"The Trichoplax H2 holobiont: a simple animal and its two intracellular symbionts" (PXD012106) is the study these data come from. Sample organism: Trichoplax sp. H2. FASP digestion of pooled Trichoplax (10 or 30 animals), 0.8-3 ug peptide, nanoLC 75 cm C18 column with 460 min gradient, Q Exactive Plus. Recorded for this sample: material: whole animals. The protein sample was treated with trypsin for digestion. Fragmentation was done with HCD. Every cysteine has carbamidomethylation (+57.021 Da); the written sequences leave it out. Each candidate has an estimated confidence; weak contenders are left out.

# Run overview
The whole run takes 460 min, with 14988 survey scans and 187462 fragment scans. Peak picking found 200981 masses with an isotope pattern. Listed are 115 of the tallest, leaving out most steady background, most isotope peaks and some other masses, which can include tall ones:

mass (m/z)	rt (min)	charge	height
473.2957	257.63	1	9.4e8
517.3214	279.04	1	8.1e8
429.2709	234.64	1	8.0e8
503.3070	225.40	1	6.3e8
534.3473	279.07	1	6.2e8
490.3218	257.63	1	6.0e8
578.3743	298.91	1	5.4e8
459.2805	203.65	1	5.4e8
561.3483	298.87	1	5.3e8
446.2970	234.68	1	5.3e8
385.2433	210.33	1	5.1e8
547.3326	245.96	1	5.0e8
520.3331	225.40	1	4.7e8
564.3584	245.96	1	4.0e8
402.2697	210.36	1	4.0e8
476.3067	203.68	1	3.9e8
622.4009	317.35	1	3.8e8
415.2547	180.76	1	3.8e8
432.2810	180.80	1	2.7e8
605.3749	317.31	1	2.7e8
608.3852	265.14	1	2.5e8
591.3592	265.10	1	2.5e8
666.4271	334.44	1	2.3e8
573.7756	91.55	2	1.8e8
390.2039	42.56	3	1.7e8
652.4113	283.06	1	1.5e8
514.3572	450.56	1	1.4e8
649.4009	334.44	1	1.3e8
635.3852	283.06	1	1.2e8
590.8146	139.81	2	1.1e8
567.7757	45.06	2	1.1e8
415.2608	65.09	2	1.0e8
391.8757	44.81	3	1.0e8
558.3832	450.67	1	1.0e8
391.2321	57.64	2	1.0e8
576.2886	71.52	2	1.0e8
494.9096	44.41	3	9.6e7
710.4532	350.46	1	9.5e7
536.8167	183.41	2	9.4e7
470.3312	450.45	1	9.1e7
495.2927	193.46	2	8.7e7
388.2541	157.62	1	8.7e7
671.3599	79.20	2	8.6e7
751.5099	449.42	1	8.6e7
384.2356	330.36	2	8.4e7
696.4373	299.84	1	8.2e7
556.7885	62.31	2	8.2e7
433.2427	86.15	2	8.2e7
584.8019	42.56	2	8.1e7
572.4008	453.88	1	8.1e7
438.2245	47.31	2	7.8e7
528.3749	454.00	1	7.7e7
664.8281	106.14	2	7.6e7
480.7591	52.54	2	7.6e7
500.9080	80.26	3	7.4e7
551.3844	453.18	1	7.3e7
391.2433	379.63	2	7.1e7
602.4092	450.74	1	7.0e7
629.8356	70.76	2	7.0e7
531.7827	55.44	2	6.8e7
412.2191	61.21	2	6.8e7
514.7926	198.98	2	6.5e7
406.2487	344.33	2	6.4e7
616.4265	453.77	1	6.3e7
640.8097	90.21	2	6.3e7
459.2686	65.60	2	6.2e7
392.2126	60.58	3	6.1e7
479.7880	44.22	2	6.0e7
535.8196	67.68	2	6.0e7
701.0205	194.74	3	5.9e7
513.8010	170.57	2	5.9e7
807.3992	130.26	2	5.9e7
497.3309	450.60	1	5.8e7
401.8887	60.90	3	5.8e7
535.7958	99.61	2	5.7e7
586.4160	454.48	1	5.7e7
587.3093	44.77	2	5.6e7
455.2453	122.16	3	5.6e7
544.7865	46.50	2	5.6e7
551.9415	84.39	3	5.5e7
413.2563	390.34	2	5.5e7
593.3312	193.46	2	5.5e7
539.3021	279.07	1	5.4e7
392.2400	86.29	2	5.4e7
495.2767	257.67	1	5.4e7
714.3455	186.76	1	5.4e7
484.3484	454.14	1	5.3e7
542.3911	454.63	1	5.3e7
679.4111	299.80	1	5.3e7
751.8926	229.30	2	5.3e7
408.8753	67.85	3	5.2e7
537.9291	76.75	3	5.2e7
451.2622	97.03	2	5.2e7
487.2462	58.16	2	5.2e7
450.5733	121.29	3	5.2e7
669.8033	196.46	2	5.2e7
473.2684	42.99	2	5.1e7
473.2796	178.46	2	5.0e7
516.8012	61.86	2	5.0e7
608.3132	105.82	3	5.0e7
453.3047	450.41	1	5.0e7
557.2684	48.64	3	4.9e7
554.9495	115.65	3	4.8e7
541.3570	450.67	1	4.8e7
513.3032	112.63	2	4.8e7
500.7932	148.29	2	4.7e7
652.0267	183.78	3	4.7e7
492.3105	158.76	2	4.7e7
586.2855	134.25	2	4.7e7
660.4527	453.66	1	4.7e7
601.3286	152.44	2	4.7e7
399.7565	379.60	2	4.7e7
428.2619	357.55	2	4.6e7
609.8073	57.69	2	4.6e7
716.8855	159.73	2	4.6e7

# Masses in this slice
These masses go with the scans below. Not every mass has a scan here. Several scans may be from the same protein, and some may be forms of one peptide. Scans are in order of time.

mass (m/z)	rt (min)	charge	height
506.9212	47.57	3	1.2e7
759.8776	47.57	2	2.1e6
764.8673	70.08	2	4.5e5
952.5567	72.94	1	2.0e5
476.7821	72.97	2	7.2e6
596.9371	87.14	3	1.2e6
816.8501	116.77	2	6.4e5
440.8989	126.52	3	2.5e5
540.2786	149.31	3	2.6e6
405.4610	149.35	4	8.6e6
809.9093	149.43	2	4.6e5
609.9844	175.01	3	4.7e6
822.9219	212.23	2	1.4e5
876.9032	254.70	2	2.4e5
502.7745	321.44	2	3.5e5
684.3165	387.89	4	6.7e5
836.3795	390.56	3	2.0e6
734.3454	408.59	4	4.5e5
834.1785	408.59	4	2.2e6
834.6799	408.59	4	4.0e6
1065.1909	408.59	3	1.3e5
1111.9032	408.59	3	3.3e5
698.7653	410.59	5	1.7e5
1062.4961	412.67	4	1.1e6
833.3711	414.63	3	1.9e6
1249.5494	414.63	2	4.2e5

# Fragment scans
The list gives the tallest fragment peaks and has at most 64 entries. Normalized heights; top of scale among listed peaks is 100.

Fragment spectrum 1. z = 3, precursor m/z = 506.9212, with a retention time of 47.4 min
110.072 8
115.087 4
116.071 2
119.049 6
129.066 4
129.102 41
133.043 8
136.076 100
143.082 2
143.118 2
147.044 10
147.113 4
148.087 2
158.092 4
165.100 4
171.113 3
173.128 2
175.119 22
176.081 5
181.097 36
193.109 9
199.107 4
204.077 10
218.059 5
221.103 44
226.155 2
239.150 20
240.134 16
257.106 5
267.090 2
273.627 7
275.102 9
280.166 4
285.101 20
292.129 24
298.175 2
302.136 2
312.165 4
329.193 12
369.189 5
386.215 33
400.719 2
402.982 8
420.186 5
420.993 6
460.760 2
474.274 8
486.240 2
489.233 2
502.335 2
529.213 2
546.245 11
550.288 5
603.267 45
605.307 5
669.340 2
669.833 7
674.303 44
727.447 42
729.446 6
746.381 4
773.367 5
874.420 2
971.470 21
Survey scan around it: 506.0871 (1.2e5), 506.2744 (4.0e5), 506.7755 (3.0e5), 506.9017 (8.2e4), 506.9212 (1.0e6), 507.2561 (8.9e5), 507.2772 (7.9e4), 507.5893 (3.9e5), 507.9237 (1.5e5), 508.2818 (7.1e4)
Best candidate: YQQKPTVAGCGPGR, 99%
From: Galactokinase (TRIADDRAFT_53667, B3RPU6, Trichoplax adhaerens)
Matched peaks: 175.12 -> y1, 329.19 -> y3, 165.10 -> y3++, 386.22 -> y4, 546.25 -> y5, 273.63 -> y5++, 603.27 -> y6, 302.14 -> y6++, 674.30 -> y7, 773.37 -> y8, 874.42 -> y9, 971.47 -> y10, 486.24 -> y10++, 550.29 -> y11++, 292.13 -> b2, 420.19 -> b3, 746.38 -> b6, 158.09 -> y1-NH3, 312.17 -> y3-NH3, 369.19 -> y4-NH3, 529.21 -> y5-NH3, 605.31 -> y12-H2O++, 669.34 -> y13-H2O++, 669.83 -> y13-NH3++, 275.10 -> b2-NH3, 129.07 -> AG internal, 143.12 -> VA-CO internal, 171.11 -> VA internal, 181.10 -> PT-H2O internal, 199.11 -> PT internal, 218.06 -> GC internal, 226.16 -> KP internal, 280.17 -> PTV-H2O internal, 298.18 -> PTV internal, 133.04 -> immonium C(cam), 136.08 -> immonium Y

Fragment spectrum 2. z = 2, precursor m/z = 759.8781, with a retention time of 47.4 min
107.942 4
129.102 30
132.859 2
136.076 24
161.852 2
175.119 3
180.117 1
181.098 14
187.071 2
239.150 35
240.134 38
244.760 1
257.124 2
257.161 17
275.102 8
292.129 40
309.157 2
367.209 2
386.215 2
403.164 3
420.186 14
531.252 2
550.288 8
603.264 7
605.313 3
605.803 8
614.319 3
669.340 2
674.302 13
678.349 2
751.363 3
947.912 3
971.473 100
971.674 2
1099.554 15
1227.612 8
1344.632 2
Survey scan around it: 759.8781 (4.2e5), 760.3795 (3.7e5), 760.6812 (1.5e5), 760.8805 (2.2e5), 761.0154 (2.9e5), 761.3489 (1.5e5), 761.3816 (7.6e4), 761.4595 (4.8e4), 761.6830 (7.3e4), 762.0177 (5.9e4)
The same neutral mass as scan 1, in a different charge state and at about the same time. The peaks in common include that scan's b2, b3, y1, y4, y6, y7, y10 and y11++.
Best candidate: YQQKPTVAGCGPGR, 99%
From: Galactokinase (TRIADDRAFT_53667, B3RPU6, Trichoplax adhaerens)
Matched peaks: 175.12 -> y1, 386.22 -> y4, 603.26 -> y6, 674.30 -> y7, 971.47 -> y10, 1099.55 -> y11, 550.29 -> y11++, 1227.61 -> y12, 614.32 -> y12++, 678.35 -> y13++, 292.13 -> b2, 420.19 -> b3, 1344.63 -> b13, 605.31 -> y12-H2O++, 605.80 -> y12-NH3++, 669.34 -> y13-H2O++, 275.10 -> b2-NH3, 403.16 -> b3-NH3, 531.25 -> b4-NH3, 751.36 -> parent-NH3++, 257.12 -> QQ internal, 257.16 -> QK internal, 136.08 -> immonium Y

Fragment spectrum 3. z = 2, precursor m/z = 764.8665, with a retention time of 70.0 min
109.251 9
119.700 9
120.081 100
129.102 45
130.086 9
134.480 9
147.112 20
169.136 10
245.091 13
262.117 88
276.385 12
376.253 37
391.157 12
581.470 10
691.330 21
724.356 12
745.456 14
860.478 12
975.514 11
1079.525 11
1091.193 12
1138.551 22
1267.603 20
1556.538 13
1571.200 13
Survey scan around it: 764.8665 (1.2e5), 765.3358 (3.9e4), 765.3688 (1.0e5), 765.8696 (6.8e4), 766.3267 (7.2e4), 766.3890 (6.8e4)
Best candidate: no confident match

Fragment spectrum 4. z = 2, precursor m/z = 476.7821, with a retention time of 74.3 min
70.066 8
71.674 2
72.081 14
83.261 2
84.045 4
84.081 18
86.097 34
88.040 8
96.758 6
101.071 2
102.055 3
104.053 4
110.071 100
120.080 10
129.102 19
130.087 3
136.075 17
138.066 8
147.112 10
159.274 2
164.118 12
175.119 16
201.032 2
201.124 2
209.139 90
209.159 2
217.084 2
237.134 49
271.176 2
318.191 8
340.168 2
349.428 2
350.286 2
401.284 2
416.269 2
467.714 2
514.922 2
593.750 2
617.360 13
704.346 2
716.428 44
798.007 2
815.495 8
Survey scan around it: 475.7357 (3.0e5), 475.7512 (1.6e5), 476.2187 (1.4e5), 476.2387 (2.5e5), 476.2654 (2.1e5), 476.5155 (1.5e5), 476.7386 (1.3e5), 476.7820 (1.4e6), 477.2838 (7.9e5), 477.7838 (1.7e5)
Best candidate: HVVSEIIR, 99%
From: Galactokinase (TRIADDRAFT_53667, B3RPU6, Trichoplax adhaerens)
Matched peaks: 175.12 -> y1, 401.28 -> y3, 617.36 -> y5, 716.43 -> y6, 815.50 -> y7, 237.13 -> b2, 271.18 -> y2-NH3, 318.19 -> b3-H2O, 209.14 -> a2, 72.08 -> immonium V, 84.05 -> immonium E-H2O, 86.10 -> immonium L/I, 102.06 -> immonium E, 110.07 -> immonium H

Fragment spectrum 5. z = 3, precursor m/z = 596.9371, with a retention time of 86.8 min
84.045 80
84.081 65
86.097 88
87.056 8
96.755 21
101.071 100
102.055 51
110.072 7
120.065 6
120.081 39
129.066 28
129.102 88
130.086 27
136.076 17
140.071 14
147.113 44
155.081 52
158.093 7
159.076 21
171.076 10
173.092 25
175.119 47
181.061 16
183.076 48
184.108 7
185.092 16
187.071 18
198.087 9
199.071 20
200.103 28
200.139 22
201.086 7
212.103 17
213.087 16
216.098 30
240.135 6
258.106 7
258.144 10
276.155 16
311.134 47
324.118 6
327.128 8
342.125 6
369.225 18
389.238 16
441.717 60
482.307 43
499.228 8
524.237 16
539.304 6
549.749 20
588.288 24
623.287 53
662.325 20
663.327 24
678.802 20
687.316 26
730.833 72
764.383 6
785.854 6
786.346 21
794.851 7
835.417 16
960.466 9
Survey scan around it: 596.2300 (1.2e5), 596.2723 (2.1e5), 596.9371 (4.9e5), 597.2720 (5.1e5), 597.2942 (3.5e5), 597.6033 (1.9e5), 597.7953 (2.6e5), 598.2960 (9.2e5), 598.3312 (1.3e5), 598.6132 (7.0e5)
Best candidate: EAQSQFTDQEMYRR, 99%
From: Galactokinase (TRIADDRAFT_53667, B3RPU6, Trichoplax adhaerens)
Matched peaks: 175.12 -> y1, 441.72 -> y6++, 499.23 -> y7++, 549.75 -> y8++, 623.29 -> y9++, 687.32 -> y10++, 730.83 -> y11++, 201.09 -> b2, 158.09 -> y1-NH3, 678.80 -> y10-NH3++, 785.85 -> y12-H2O++, 786.35 -> y12-NH3++, 183.08 -> b2-H2O, 311.13 -> b3-H2O, 102.06 -> a1, 173.09 -> a2, 84.05 -> immonium E-H2O, 101.07 -> immonium Q, 120.08 -> immonium F, 136.08 -> immonium Y

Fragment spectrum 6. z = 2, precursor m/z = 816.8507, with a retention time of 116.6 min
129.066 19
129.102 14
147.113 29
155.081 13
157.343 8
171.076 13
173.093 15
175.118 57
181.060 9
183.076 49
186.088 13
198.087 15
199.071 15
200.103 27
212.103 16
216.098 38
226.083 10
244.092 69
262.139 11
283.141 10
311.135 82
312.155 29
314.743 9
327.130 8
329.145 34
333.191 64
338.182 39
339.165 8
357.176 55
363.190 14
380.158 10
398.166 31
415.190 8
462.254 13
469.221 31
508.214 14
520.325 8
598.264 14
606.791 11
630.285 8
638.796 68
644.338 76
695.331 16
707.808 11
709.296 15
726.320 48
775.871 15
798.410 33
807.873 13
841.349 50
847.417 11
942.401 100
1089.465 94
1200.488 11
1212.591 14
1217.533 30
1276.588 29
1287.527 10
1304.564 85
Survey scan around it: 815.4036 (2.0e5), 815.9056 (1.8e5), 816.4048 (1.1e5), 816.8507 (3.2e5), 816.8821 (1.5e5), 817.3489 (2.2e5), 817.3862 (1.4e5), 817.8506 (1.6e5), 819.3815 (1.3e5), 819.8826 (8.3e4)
Best candidate: EAQSQFTDQEMYR, 99%
From: Galactokinase (TRIADDRAFT_53667, B3RPU6, Trichoplax adhaerens)
Matched peaks: 175.12 -> y1, 338.18 -> y2, 469.22 -> y3, 598.26 -> y4, 726.32 -> y5, 841.35 -> y6, 942.40 -> y7, 1089.47 -> y8, 1217.53 -> y9, 1304.56 -> y10, 329.15 -> b3, 709.30 -> y5-NH3, 1200.49 -> y9-NH3, 1287.53 -> y10-NH3, 707.81 -> y11-H2O++, 183.08 -> b2-H2O, 311.14 -> b3-H2O, 398.17 -> b4-H2O, 173.09 -> a2, 198.09 -> QS-H2O internal, 200.10 -> AQ internal, 216.10 -> QS internal, 244.09 -> DQ internal, 415.19 -> AQSQ internal

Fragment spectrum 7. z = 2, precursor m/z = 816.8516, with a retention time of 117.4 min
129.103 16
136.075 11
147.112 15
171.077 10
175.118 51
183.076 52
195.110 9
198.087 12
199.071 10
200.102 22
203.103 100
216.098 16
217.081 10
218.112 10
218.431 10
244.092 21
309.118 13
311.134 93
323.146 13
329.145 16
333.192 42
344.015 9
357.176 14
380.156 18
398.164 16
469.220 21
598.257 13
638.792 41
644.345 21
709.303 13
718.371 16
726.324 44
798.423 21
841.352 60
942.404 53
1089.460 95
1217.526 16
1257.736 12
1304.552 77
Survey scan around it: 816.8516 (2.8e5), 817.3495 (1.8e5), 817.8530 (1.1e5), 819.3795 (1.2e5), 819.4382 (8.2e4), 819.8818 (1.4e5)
The same precursor as scan 6. Recurring here: scan 6's y3, y4, y5, y6, y7, y8, y9 and y10.
Best candidate: EAQSQFTDQEMYR, 99%
From: Galactokinase (TRIADDRAFT_53667, B3RPU6, Trichoplax adhaerens)
Matched peaks: 175.12 -> y1, 469.22 -> y3, 598.26 -> y4, 726.32 -> y5, 841.35 -> y6, 942.40 -> y7, 1089.46 -> y8, 1217.53 -> y9, 1304.55 -> y10, 329.15 -> b3, 709.30 -> y5-NH3, 183.08 -> b2-H2O, 311.13 -> b3-H2O, 398.16 -> b4-H2O, 198.09 -> QS-H2O internal, 199.07 -> TD-H2O internal, 200.10 -> AQ internal, 216.10 -> QS internal, 217.08 -> TD internal, 244.09 -> DQ internal, 136.08 -> immonium Y

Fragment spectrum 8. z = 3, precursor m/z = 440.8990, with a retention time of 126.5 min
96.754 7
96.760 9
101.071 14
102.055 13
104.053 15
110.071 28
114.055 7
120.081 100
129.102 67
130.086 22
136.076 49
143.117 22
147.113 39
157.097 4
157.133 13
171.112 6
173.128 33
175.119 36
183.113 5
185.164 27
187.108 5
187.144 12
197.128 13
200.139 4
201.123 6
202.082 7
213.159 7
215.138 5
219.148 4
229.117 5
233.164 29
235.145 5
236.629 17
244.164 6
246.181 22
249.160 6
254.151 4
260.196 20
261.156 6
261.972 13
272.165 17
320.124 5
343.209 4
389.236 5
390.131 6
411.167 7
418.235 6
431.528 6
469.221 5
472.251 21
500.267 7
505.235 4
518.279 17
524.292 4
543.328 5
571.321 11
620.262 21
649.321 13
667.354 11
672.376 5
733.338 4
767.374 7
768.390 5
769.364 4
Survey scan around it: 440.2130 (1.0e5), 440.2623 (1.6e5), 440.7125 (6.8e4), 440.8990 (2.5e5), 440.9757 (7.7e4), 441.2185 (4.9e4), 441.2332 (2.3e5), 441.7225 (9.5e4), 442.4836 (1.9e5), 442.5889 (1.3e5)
Best candidate: SLRDVTMEELK, 99%
From: Galactokinase (TRIADDRAFT_53667, B3RPU6, Trichoplax adhaerens)
Matched peaks: 147.11 -> y1, 260.20 -> y2, 389.24 -> y3, 518.28 -> y4, 649.32 -> y5, 201.12 -> b2, 472.25 -> b4, 236.63 -> b4++, 571.32 -> b5, 672.38 -> b6, 129.10 -> y1-H2O, 130.09 -> y1-NH3, 500.27 -> y4-H2O, 733.34 -> y6-NH3, 183.11 -> b2-H2O, 173.13 -> a2, 543.33 -> a5, 390.13 -> MEE internal, 102.06 -> immonium E, 104.05 -> immonium M

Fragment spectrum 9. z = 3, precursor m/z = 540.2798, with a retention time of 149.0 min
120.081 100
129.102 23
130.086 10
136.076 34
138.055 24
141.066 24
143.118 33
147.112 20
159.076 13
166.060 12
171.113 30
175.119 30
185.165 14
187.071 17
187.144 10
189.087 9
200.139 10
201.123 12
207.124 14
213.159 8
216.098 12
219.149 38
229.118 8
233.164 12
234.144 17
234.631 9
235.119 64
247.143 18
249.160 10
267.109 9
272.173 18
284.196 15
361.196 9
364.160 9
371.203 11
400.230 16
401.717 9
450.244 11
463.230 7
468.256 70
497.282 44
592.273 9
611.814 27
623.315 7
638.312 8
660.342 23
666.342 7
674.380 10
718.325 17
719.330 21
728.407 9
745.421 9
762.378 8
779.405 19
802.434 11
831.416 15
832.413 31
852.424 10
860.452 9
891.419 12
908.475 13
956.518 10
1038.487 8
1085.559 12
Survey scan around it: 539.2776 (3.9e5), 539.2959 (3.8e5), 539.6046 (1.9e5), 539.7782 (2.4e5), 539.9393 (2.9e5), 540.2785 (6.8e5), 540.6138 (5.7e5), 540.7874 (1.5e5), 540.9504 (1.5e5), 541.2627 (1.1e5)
Best candidate: ADLPHEVEFLPHSK, 99%
From: Galactokinase (TRIADDRAFT_53667, B3RPU6, Trichoplax adhaerens)
Matched peaks: 147.11 -> y1, 234.14 -> y2, 371.20 -> y3, 468.26 -> y4, 234.63 -> y4++, 728.41 -> y6, 956.52 -> y8, 1085.56 -> y9, 611.81 -> y10++, 660.34 -> y11++, 187.07 -> b2, 762.38 -> b7, 891.42 -> b8, 1038.49 -> b9, 129.10 -> y1-H2O, 130.09 -> y1-NH3, 450.24 -> y4-H2O, 159.08 -> a2, 364.16 -> PHE internal, 463.23 -> DLPH internal, 592.27 -> PHEVE internal, 120.08 -> immonium F

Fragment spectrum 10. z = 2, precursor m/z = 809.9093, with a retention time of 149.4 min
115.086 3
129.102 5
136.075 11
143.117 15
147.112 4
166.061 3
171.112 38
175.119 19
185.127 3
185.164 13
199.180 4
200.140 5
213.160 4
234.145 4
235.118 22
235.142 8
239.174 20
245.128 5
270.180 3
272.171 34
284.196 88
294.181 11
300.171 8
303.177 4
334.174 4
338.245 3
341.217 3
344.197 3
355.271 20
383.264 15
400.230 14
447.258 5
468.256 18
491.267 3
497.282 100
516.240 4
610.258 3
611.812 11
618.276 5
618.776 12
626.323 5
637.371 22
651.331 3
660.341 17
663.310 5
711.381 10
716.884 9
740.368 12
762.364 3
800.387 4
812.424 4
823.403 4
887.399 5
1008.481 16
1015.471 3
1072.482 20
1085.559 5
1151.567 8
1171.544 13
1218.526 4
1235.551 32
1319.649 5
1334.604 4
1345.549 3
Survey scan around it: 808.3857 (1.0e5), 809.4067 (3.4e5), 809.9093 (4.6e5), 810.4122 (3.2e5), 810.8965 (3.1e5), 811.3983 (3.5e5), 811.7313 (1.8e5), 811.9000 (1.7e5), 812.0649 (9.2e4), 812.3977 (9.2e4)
Same neutral mass as scan 9, in a different charge state and at about the same time. The peaks in common include scan 9's b7, y1, y2, y4, y9, y10++ and y11++.
Best candidate: ADLPHEVEFLPHSK, 90%
From: Galactokinase (TRIADDRAFT_53667, B3RPU6, Trichoplax adhaerens)
Matched peaks: 147.11 -> y1, 234.15 -> y2, 468.26 -> y4, 1085.56 -> y9, 611.81 -> y10++, 1319.65 -> y11, 660.34 -> y11++, 716.88 -> y12++, 663.31 -> b6, 762.36 -> b7, 1151.57 -> b10, 129.10 -> y1-H2O, 711.38 -> y6-NH3, 651.33 -> y11-H2O++

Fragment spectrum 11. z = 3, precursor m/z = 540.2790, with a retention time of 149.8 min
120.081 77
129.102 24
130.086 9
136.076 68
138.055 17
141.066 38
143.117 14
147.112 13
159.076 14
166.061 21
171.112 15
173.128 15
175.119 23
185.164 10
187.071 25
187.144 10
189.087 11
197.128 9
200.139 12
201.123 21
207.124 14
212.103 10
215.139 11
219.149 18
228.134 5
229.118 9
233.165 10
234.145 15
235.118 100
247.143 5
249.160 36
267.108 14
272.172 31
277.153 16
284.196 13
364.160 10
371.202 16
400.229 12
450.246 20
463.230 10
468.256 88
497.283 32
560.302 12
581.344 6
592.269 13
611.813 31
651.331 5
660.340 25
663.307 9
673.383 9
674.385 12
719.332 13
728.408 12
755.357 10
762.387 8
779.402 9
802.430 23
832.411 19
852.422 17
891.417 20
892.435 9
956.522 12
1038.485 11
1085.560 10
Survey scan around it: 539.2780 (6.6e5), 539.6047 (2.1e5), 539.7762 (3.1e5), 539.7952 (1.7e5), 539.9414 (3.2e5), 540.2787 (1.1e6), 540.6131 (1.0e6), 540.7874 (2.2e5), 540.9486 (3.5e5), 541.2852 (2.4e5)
Same precursor as scan 9. The peaks in common include that scan's y2, y3, y4, y6, y8, y9, y10++ and y11++.
Best candidate: ADLPHEVEFLPHSK, 99%
From: Galactokinase (TRIADDRAFT_53667, B3RPU6, Trichoplax adhaerens)
Matched peaks: 147.11 -> y1, 234.15 -> y2, 371.20 -> y3, 468.26 -> y4, 581.34 -> y5, 728.41 -> y6, 956.52 -> y8, 1085.56 -> y9, 611.81 -> y10++, 660.34 -> y11++, 187.07 -> b2, 663.31 -> b6, 891.42 -> b8, 1038.49 -> b9, 129.10 -> y1-H2O, 130.09 -> y1-NH3, 450.25 -> y4-H2O, 651.33 -> y11-H2O++, 159.08 -> a2, 364.16 -> PHE internal, 463.23 -> DLPH internal, 592.27 -> PHEVE internal, 120.08 -> immonium F

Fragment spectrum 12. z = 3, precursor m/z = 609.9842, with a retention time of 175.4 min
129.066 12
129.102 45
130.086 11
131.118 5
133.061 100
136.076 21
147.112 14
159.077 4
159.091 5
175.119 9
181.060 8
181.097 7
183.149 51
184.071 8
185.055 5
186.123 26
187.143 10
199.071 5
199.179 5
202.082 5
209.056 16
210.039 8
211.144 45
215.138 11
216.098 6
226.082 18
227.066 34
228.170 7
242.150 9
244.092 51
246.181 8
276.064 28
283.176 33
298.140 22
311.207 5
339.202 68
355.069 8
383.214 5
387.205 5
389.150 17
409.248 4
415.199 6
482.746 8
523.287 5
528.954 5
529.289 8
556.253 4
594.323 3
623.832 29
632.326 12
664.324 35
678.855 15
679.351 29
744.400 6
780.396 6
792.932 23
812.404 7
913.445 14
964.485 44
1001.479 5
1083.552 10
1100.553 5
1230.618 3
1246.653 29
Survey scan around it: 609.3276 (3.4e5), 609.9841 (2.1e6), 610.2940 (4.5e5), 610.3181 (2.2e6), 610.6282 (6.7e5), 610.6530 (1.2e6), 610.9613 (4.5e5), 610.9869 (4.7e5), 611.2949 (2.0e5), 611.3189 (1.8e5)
Best candidate: DQPLQPGKPSWANYVK, 99%
From: Galactokinase (TRIADDRAFT_53667, B3RPU6, Trichoplax adhaerens)
Matched peaks: 147.11 -> y1, 246.18 -> y2, 409.25 -> y3, 523.29 -> y4, 594.32 -> y5, 780.40 -> y6, 964.49 -> y8, 482.75 -> y8++, 1246.65 -> y11, 623.83 -> y11++, 744.40 -> y13++, 792.93 -> y14++, 528.95 -> y14+++, 244.09 -> b2, 129.10 -> y1-H2O, 130.09 -> y1-NH3, 228.17 -> y2-H2O, 678.86 -> y12-H2O++, 226.08 -> b2-H2O, 227.07 -> b2-NH3, 216.10 -> a2, 283.18 -> PGK internal, 339.20 -> QPL internal, 556.25 -> PSWAN internal, 136.08 -> immonium Y, 159.09 -> immonium W, 529.29 -> y14+++ 13C
Likely co-fragmented peptide: DCLIPM[Oxidation]GITSENVAHR [z=3] - 175.12 -> y1, 276.06 -> b2, 383.21 -> y3, 389.15 -> b3, 812.40 -> y7, 913.45 -> y8, 1083.55 -> y10

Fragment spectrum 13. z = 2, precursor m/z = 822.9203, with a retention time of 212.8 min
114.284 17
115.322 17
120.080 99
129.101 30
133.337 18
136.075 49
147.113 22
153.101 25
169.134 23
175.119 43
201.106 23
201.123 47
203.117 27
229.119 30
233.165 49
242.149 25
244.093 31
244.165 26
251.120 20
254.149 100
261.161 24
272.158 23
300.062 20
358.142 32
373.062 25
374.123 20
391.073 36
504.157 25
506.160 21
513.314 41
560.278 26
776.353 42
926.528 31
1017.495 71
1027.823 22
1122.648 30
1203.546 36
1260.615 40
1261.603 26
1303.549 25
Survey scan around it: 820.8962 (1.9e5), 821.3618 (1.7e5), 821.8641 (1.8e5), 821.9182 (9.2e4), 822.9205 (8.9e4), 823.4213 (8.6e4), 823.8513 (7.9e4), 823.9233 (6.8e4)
Best candidate: no peptide assigned

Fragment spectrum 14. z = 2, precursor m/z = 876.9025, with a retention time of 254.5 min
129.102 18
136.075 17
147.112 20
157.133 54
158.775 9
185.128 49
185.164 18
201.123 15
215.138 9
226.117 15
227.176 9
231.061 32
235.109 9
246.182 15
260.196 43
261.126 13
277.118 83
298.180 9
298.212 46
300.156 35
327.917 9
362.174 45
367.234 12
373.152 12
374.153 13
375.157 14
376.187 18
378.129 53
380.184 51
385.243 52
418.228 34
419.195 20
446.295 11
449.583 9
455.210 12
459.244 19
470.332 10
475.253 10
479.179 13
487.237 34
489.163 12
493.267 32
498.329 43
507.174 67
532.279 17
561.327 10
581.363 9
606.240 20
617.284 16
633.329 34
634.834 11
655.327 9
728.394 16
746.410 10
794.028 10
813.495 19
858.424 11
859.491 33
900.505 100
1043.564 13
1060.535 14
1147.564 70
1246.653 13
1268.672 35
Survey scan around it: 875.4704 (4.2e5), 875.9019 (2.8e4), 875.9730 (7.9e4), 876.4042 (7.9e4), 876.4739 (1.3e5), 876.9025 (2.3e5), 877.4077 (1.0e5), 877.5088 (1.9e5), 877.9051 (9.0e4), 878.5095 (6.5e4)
Best candidate: DDFEVSCPELDTVVK, 99%
From: Galactokinase (TRIADDRAFT_53667, B3RPU6, Trichoplax adhaerens)
Matched peaks: 147.11 -> y1, 246.18 -> y2, 446.30 -> y4, 561.33 -> y5, 900.51 -> y8, 1060.54 -> y9, 1147.56 -> y10, 231.06 -> b2, 378.13 -> b3, 507.17 -> b4, 606.24 -> b5, 129.10 -> y1-H2O, 489.16 -> b4-H2O, 479.18 -> a4, 376.19 -> FEV internal, 655.33 -> PELDTV internal

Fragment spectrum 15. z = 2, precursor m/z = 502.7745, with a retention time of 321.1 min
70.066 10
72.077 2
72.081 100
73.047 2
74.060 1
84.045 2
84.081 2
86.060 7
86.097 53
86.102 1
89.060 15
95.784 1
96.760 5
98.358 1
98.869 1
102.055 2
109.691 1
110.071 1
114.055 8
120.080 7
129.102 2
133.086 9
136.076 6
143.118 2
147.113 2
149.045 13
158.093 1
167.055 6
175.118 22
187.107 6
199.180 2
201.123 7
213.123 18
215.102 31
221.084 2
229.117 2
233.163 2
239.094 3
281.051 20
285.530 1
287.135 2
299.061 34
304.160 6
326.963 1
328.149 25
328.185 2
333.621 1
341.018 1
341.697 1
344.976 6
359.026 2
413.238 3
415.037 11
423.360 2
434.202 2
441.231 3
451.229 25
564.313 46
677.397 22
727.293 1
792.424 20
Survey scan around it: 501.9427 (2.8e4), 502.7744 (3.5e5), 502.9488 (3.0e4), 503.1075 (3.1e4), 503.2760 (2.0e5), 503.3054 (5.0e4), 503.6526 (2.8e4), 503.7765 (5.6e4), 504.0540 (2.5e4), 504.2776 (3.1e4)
Best candidate: [Acetyl]-AVDIIFER, 99%
From: Galactokinase (TRIADDRAFT_53667, B3RPU6, Trichoplax adhaerens)
Matched peaks: 175.12 -> y1, 304.16 -> y2, 451.23 -> y3, 564.31 -> y4, 677.40 -> y5, 792.42 -> y6, 114.06 -> b1, 213.12 -> b2, 328.15 -> b3, 441.23 -> b4, 158.09 -> y1-NH3, 287.14 -> y2-NH3, 434.20 -> y3-NH3, 86.06 -> a1, 413.24 -> a4, 187.11 -> VD-CO internal, 201.12 -> DI-CO internal, 215.10 -> VD internal, 229.12 -> DI internal, 328.19 -> VDI internal, 72.08 -> immonium V, 84.05 -> immonium E-H2O, 86.10 -> immonium L/I, 102.06 -> immonium E, 120.08 -> immonium F

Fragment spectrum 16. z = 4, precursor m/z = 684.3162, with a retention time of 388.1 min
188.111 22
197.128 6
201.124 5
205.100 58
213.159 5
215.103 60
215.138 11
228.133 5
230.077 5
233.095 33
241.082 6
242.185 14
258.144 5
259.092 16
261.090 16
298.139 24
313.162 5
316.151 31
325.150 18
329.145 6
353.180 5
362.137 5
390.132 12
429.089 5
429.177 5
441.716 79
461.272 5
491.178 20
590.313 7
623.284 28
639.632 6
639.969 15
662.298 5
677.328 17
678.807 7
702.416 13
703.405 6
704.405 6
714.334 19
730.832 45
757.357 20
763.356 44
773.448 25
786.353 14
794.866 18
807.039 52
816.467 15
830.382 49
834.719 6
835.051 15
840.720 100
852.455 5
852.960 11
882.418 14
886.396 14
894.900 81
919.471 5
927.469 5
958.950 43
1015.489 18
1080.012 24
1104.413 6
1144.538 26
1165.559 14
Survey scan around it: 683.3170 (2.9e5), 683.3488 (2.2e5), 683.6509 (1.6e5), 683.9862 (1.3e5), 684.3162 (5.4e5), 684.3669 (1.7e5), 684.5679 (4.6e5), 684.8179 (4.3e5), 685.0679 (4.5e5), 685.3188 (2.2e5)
Relative to scan 5, the neutral mass is about 945.45 Da heavier. Recurring here: that scan's y6++, y9++ and y11++.
Best candidate: DVTMEELKEAQSQFTDQEMYRR, 99%
From: Galactokinase (TRIADDRAFT_53667, B3RPU6, Trichoplax adhaerens)
Matched peaks: 313.16 -> y4++, 882.42 -> y6, 441.72 -> y6++, 623.28 -> y9++, 730.83 -> y11++, 794.87 -> y12++, 830.38 -> y13++, 894.90 -> y14++, 958.95 -> y15++, 639.63 -> y15+++, 1015.49 -> y16++, 677.33 -> y16+++, 1080.01 -> y17++, 1144.54 -> y18++, 763.36 -> y18+++, 807.04 -> y19+++, 840.72 -> y20+++, 215.10 -> b2, 316.15 -> b3, 678.81 -> y10-NH3++, 786.35 -> y12-NH3++, 886.40 -> y14-NH3++, 298.14 -> b3-H2O, 429.18 -> b4-H2O, 201.12 -> VT internal, 205.10 -> TM-CO internal, 233.10 -> TM internal, 241.08 -> EE-H2O internal, 242.19 -> LK internal, 258.14 -> KE internal, 259.09 -> EE internal, 261.09 -> ME internal, 329.15 -> EAQ internal, 362.14 -> TME internal, 390.13 -> MEE internal, 491.18 -> TMEE internal

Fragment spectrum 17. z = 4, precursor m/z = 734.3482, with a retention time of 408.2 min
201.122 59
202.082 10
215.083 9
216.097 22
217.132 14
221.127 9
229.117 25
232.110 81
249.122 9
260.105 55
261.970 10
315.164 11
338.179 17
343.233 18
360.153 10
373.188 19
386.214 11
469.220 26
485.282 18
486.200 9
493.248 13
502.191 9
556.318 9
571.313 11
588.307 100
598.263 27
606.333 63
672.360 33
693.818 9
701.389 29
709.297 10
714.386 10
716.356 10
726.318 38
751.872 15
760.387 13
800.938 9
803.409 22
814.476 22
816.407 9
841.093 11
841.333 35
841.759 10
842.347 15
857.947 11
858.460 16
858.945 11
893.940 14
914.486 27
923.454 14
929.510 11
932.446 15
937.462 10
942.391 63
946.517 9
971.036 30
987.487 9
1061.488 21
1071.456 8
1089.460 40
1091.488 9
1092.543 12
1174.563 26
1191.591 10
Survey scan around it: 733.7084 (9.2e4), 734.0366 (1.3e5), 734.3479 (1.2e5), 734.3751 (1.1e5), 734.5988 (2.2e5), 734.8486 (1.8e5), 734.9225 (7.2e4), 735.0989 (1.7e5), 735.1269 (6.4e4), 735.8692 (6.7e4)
Relative to scan 7, the neutral mass is about 1301.68 Da heavier. The peaks in common include scan 7's y3, y4, y5, y6, y7 and y8.
Best candidate: SLRDVTMEELKEAQSQFTDQEMYR, 99%
From: Galactokinase (TRIADDRAFT_53667, B3RPU6, Trichoplax adhaerens)
Matched peaks: 338.18 -> y2, 469.22 -> y3, 598.26 -> y4, 726.32 -> y5, 841.33 -> y6, 942.39 -> y7, 1089.46 -> y8, 201.12 -> b2, 571.31 -> b5, 672.36 -> b6, 803.41 -> b7, 932.45 -> b8, 1061.49 -> b9, 1174.56 -> b10, 716.36 -> b12++, 751.87 -> b13++, 923.45 -> b16++, 709.30 -> y5-NH3, 1071.46 -> y8-H2O

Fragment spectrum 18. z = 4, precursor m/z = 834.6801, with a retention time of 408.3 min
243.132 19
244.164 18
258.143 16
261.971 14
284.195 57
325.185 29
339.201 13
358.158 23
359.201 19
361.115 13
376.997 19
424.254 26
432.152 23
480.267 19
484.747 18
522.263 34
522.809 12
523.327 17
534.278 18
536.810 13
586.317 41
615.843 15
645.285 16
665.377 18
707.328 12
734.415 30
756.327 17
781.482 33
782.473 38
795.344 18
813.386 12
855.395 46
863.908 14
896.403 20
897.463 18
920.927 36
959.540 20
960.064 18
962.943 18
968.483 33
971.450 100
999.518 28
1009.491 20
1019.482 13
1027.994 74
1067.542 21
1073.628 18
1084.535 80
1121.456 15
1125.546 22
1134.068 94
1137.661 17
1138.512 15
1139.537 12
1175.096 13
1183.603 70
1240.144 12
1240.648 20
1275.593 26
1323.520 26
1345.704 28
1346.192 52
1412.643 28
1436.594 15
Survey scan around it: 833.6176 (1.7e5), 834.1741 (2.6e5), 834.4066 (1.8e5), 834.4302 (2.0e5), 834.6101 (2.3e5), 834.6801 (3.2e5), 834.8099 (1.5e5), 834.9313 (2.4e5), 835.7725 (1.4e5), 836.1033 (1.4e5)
Best candidate: LVAMNDPNIVVLITNTNVHHELTGSEYPSR selected as M+2, 99%
From: Galactokinase (TRIADDRAFT_53667, B3RPU6, Trichoplax adhaerens)
Matched peaks: 359.20 -> y3, 522.26 -> y4, 896.40 -> y8, 1009.49 -> y9, 1275.59 -> y11, 1412.64 -> y12, 813.39 -> y14++, 863.91 -> y15++, 920.93 -> y16++, 971.45 -> y17++, 1027.99 -> y18++, 1084.54 -> y19++, 1134.07 -> y20++, 1183.60 -> y21++, 1240.14 -> y22++, 1345.70 -> y24++, 897.46 -> y24+++, 284.20 -> b3, 855.40 -> b8, 968.48 -> b9, 1067.54 -> b10, 962.94 -> y17-NH3++, 1019.48 -> y18-NH3++, 1125.55 -> y20-NH3++, 1175.10 -> y21-NH3++, 243.13 -> EL internal, 325.19 -> PNI internal, 361.12 -> MND internal, 424.25 -> PNIV internal, 432.15 -> AMND internal, 1240.65 -> y22++ 13C

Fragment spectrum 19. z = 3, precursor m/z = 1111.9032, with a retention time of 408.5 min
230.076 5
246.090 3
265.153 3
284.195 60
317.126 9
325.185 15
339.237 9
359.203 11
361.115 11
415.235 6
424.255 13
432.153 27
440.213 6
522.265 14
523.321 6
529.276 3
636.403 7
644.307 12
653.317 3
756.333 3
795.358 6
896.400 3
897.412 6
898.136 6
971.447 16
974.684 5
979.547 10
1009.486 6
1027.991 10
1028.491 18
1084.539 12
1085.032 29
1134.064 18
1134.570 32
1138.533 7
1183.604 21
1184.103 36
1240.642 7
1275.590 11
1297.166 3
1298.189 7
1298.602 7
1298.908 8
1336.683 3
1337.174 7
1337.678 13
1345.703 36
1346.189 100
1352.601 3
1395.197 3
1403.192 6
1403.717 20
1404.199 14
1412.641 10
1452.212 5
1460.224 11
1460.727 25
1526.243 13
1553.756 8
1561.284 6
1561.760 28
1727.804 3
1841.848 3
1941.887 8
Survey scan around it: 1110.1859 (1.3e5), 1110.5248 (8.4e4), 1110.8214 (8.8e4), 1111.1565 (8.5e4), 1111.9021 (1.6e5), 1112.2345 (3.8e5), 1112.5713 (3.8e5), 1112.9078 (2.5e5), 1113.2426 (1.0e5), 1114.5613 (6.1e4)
Best candidate: LVAMNDPNIVVLITNTNVHHELTGSEYPSR, 99%
From: Galactokinase (TRIADDRAFT_53667, B3RPU6, Trichoplax adhaerens)
Matched peaks: 359.20 -> y3, 522.27 -> y4, 795.36 -> y7, 896.40 -> y8, 1009.49 -> y9, 1138.53 -> y10, 1275.59 -> y11, 1412.64 -> y12, 1941.89 -> y17, 971.45 -> y17++, 1027.99 -> y18++, 1084.54 -> y19++, 1134.06 -> y20++, 1183.60 -> y21++, 1297.17 -> y23++, 1345.70 -> y24++, 1403.19 -> y25++, 1460.22 -> y26++, 1561.28 -> y28++, 284.20 -> b3, 415.24 -> b4, 529.28 -> b5, 644.31 -> b6, 1336.68 -> y24-H2O++, 1337.17 -> y24-NH3++, 317.13 -> AMN internal, 325.19 -> PNI internal, 361.12 -> MND internal, 424.26 -> PNIV internal, 432.15 -> AMND internal, 440.21 -> DPNI internal, 523.32 -> PNIVV internal, 636.40 -> PNIVVL internal, 1028.49 -> y18++ 13C, 1085.03 -> y19++ 13C, 1134.57 -> y20++ 13C, 1184.10 -> y21++ 13C, 1337.68 -> y24-NH3++ 13C, 1460.73 -> y26++ 13C

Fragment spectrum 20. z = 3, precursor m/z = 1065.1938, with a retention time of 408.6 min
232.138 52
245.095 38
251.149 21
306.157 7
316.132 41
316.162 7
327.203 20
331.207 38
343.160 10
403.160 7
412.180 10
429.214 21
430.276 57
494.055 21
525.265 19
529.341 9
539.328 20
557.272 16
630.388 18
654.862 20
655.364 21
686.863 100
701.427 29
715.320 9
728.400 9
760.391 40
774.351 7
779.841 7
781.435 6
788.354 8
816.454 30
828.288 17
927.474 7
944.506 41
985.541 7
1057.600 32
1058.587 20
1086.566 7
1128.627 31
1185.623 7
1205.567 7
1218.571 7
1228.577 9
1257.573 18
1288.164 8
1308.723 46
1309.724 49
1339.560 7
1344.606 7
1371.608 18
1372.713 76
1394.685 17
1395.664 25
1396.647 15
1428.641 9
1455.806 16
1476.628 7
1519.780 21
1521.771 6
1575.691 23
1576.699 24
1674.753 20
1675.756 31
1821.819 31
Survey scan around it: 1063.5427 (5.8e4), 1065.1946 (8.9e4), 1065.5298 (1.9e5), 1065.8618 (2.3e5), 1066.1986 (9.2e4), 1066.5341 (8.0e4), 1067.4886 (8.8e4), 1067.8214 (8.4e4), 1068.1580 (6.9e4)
Best candidate: VNLIGEHTDYNDGFVFPM[Oxidation]ALQDATVVVGR, 99%
From: Galactokinase (TRIADDRAFT_53667, B3RPU6, Trichoplax adhaerens)
Matched peaks: 232.14 -> y2, 331.21 -> y3, 430.28 -> y4, 529.34 -> y5, 630.39 -> y6, 701.43 -> y7, 816.45 -> y8, 944.51 -> y9, 1057.60 -> y10, 1128.63 -> y11, 1372.71 -> y13, 686.86 -> y13++, 1519.78 -> y14, 760.39 -> y14++, 327.20 -> b3, 1371.61 -> b12, 1428.64 -> b13, 1575.69 -> b14, 788.35 -> b14++, 1674.75 -> b15, 1821.82 -> b16, 927.47 -> y9-NH3, 1308.72 -> y13-CH4SO, 654.86 -> y13-CH4SO++, 728.40 -> y14-CH4SO++, 779.84 -> b14-NH3++, 245.10 -> PM[Oxidation] internal, 316.13 -> PM[Oxidation]A internal, 429.21 -> PM[Oxidation]AL internal, 557.27 -> PM[Oxidation]ALQ internal, 655.36 -> y13-CH4SO++ 13C, 1309.72 -> y13-CH4SO 13C, 1576.70 -> b14 13C, 1675.76 -> b15 13C

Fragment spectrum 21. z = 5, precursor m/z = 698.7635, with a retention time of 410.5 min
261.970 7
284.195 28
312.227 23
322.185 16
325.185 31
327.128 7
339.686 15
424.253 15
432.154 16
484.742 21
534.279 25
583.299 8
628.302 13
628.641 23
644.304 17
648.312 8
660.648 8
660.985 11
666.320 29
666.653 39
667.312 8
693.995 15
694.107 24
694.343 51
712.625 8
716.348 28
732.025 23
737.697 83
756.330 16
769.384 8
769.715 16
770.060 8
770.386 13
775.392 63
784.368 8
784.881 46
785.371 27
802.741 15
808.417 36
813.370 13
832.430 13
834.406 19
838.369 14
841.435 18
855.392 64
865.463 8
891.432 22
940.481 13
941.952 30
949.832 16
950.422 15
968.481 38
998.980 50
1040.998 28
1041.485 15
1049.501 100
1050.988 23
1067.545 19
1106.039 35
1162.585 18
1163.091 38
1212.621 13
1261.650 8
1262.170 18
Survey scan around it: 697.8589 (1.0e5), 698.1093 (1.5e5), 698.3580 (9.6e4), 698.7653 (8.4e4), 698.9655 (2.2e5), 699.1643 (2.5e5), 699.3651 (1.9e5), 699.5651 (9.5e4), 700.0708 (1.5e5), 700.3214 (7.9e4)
Compared with scan 19, this peptide measures about 156.09 Da heavier. Shared peaks include that scan's b3 and b6. Moved by the same mass, divided by the ion's charge: that scan's y17++ to 1049.50 (y18++ here), y18++ to 1106.04 (y19++ here), y19++ to 1162.59 (y20++ here), y21++ to 1261.65 (y22++ here).
Best candidate: LVAMNDPNIVVLITNTNVHHELTGSEYPSRR, 99%
From: Galactokinase (TRIADDRAFT_53667, B3RPU6, Trichoplax adhaerens)
Matched peaks: 339.69 -> y5++, 583.30 -> y10++, 716.35 -> y12++, 784.88 -> y13++, 834.41 -> y14++, 891.43 -> y15++, 941.95 -> y16++, 628.30 -> y16+++, 998.98 -> y17++, 666.32 -> y17+++, 1049.50 -> y18++, 1106.04 -> y19++, 737.70 -> y19+++, 1162.59 -> y20++, 775.39 -> y20+++, 808.42 -> y21+++, 1261.65 -> y22++, 841.44 -> y22+++, 284.20 -> b3, 644.30 -> b6, 855.39 -> b8, 968.48 -> b9, 1067.55 -> b10, 1163.09 -> b21++, 1041.00 -> y18-NH3++, 838.37 -> b8-NH3, 940.48 -> a9, 312.23 -> IVV internal, 325.19 -> PNI internal, 327.13 -> NDP internal, 424.25 -> PNIV internal, 432.15 -> AMND internal, 628.64 -> y16+++ 13C, 666.65 -> y17+++ 13C

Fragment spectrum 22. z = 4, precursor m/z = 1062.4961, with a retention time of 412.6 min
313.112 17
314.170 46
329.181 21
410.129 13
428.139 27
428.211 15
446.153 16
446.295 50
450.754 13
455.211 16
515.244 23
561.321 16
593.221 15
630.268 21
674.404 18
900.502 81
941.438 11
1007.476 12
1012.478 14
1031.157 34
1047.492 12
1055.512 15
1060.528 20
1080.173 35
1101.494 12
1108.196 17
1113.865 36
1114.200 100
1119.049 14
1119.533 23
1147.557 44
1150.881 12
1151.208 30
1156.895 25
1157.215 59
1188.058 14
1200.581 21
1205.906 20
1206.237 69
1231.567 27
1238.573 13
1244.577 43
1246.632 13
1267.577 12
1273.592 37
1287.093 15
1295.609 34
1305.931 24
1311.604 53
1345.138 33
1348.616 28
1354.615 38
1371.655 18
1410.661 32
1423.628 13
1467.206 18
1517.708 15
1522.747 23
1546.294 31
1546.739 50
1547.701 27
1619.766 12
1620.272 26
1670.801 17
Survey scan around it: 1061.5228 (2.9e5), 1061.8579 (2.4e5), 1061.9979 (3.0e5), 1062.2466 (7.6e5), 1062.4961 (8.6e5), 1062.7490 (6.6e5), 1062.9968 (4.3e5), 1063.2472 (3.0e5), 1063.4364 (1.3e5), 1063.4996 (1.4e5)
Best candidate: ALENSDFETFGTLMVQSHESLRDDFEVSCPELDTVVK selected as M+2, 99%
From: Galactokinase (TRIADDRAFT_53667, B3RPU6, Trichoplax adhaerens)
Matched peaks: 446.30 -> y4, 561.32 -> y5, 674.40 -> y6, 900.50 -> y8, 450.75 -> y8++, 1060.53 -> y9, 1147.56 -> y10, 1246.63 -> y11, 1522.75 -> y13, 1119.53 -> y19++, 1188.06 -> y20++, 1231.57 -> y21++, 1295.61 -> y22++, 1345.14 -> y23++, 1410.66 -> y24++, 1467.21 -> y25++, 1517.71 -> y26++, 1031.16 -> y27+++, 1619.77 -> y28++, 1080.17 -> y28+++, 1113.87 -> y29+++, 1205.91 -> y31+++, 314.17 -> b3, 428.21 -> b4, 515.24 -> b5, 630.27 -> b6, 1287.09 -> y22-NH3++, 1238.57 -> b22-NH3++, 446.15 -> ENSD internal, 455.21 -> PELD internal, 1114.20 -> y29+++ 13C, 1206.24 -> y31+++ 13C, 1620.27 -> y28++ 13C

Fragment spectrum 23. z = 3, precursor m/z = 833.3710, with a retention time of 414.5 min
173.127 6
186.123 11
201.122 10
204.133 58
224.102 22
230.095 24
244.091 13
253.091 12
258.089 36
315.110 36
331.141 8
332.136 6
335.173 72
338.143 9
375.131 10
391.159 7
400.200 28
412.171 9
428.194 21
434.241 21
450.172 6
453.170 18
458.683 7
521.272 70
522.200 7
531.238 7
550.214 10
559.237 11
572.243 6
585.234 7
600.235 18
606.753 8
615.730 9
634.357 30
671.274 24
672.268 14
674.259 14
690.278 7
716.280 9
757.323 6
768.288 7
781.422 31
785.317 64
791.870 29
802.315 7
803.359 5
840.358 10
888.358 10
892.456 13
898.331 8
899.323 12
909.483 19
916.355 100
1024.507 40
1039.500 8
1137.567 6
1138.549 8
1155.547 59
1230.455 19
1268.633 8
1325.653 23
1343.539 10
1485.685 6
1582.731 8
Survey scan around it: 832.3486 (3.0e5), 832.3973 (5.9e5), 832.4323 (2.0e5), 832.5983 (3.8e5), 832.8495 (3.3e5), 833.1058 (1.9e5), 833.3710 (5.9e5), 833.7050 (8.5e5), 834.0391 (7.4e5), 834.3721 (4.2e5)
Best candidate: AEHDFANMPCGIMDQFISVMGK, 99%
From: Galactokinase (TRIADDRAFT_53667, B3RPU6, Trichoplax adhaerens)
Matched peaks: 204.13 -> y2, 335.17 -> y3, 434.24 -> y4, 521.27 -> y5, 634.36 -> y6, 781.42 -> y7, 909.48 -> y8, 1024.51 -> y9, 1155.55 -> y10, 1268.63 -> y11, 1325.65 -> y12, 1485.69 -> y13, 1582.73 -> y14, 791.87 -> y14++, 338.14 -> b3, 453.17 -> b4, 600.24 -> b5, 671.27 -> b6, 785.32 -> b7, 916.36 -> b8, 458.68 -> b8++, 1230.46 -> b11, 615.73 -> b11++, 1343.54 -> b12, 672.27 -> b12++, 186.12 -> y2-H2O, 892.46 -> y8-NH3, 768.29 -> b7-NH3, 899.32 -> b8-NH3, 450.17 -> b8-NH3++, 572.24 -> a5, 757.32 -> a7, 888.36 -> a8, 173.13 -> IS-CO internal, 201.12 -> IS internal, 230.10 -> PC-CO internal, 244.09 -> DQ internal, 253.09 -> HD internal, 258.09 -> PC internal, 315.11 -> PCG internal, 331.14 -> CGI internal, 375.13 -> MDQ internal, 391.16 -> DQF internal, 428.19 -> PCGI internal, 522.20 -> MDQF internal, 559.24 -> PCGIM internal, 674.26 -> PCGIMD internal

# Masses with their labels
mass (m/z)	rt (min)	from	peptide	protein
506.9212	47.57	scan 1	YQQKPTVAGCGPGR	Galactokinase (B3RPU6)
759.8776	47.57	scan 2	YQQKPTVAGCGPGR	Galactokinase (B3RPU6)
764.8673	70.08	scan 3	unassigned	-
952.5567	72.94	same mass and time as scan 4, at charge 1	HVVSEIIR	Galactokinase (B3RPU6)
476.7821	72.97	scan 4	HVVSEIIR	Galactokinase (B3RPU6)
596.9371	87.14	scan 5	EAQSQFTDQEMYRR	Galactokinase (B3RPU6)
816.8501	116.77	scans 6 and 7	EAQSQFTDQEMYR	Galactokinase (B3RPU6)
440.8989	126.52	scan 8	SLRDVTMEELK	Galactokinase (B3RPU6)
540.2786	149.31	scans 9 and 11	ADLPHEVEFLPHSK	Galactokinase (B3RPU6)
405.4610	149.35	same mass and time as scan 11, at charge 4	ADLPHEVEFLPHSK	Galactokinase (B3RPU6)
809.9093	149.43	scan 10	ADLPHEVEFLPHSK	Galactokinase (B3RPU6)
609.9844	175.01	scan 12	DQPLQPGKPSWANYVK	Galactokinase (B3RPU6)
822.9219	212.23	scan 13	unassigned	-
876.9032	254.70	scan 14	DDFEVSCPELDTVVK	Galactokinase (B3RPU6)
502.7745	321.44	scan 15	[Acetyl]-AVDIIFER	Galactokinase (B3RPU6)
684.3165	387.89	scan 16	DVTMEELKEAQSQFTDQEMYRR	Galactokinase (B3RPU6)
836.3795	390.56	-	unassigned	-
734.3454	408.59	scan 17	SLRDVTMEELKEAQSQFTDQEMYR	Galactokinase (B3RPU6)
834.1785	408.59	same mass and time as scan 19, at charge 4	LVAMNDPNIVVLITNTNVHHELTGSEYPSR	Galactokinase (B3RPU6)
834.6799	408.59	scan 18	LVAMNDPNIVVLITNTNVHHELTGSEYPSR selected as M+2	Galactokinase (B3RPU6)
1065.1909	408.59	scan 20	VNLIGEHTDYNDGFVFPM[Oxidation]ALQDATVVVGR	Galactokinase (B3RPU6)
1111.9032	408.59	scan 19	LVAMNDPNIVVLITNTNVHHELTGSEYPSR	Galactokinase (B3RPU6)
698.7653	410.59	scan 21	LVAMNDPNIVVLITNTNVHHELTGSEYPSRR	Galactokinase (B3RPU6)
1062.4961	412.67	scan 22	ALENSDFETFGTLMVQSHESLRDDFEVSCPELDTVVK selected as M+2	Galactokinase (B3RPU6)
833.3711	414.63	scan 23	AEHDFANMPCGIMDQFISVMGK	Galactokinase (B3RPU6)
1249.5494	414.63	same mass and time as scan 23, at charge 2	AEHDFANMPCGIMDQFISVMGK	Galactokinase (B3RPU6)

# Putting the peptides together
- Scans 1, 2, 4, 5, 6, 7, 8, 9, 10, 11, 12, 14, 15, 16, 17, 18, 19, 20, 21, 22 and 23: 16 peptides of Galactokinase (TRIADDRAFT_53667, B3RPU6, Trichoplax adhaerens). These scans cover residues 2-9, 18-60, 76-105, 168-189, 205-235, 249-273, 276-283 and 290-326 of its 390 residues.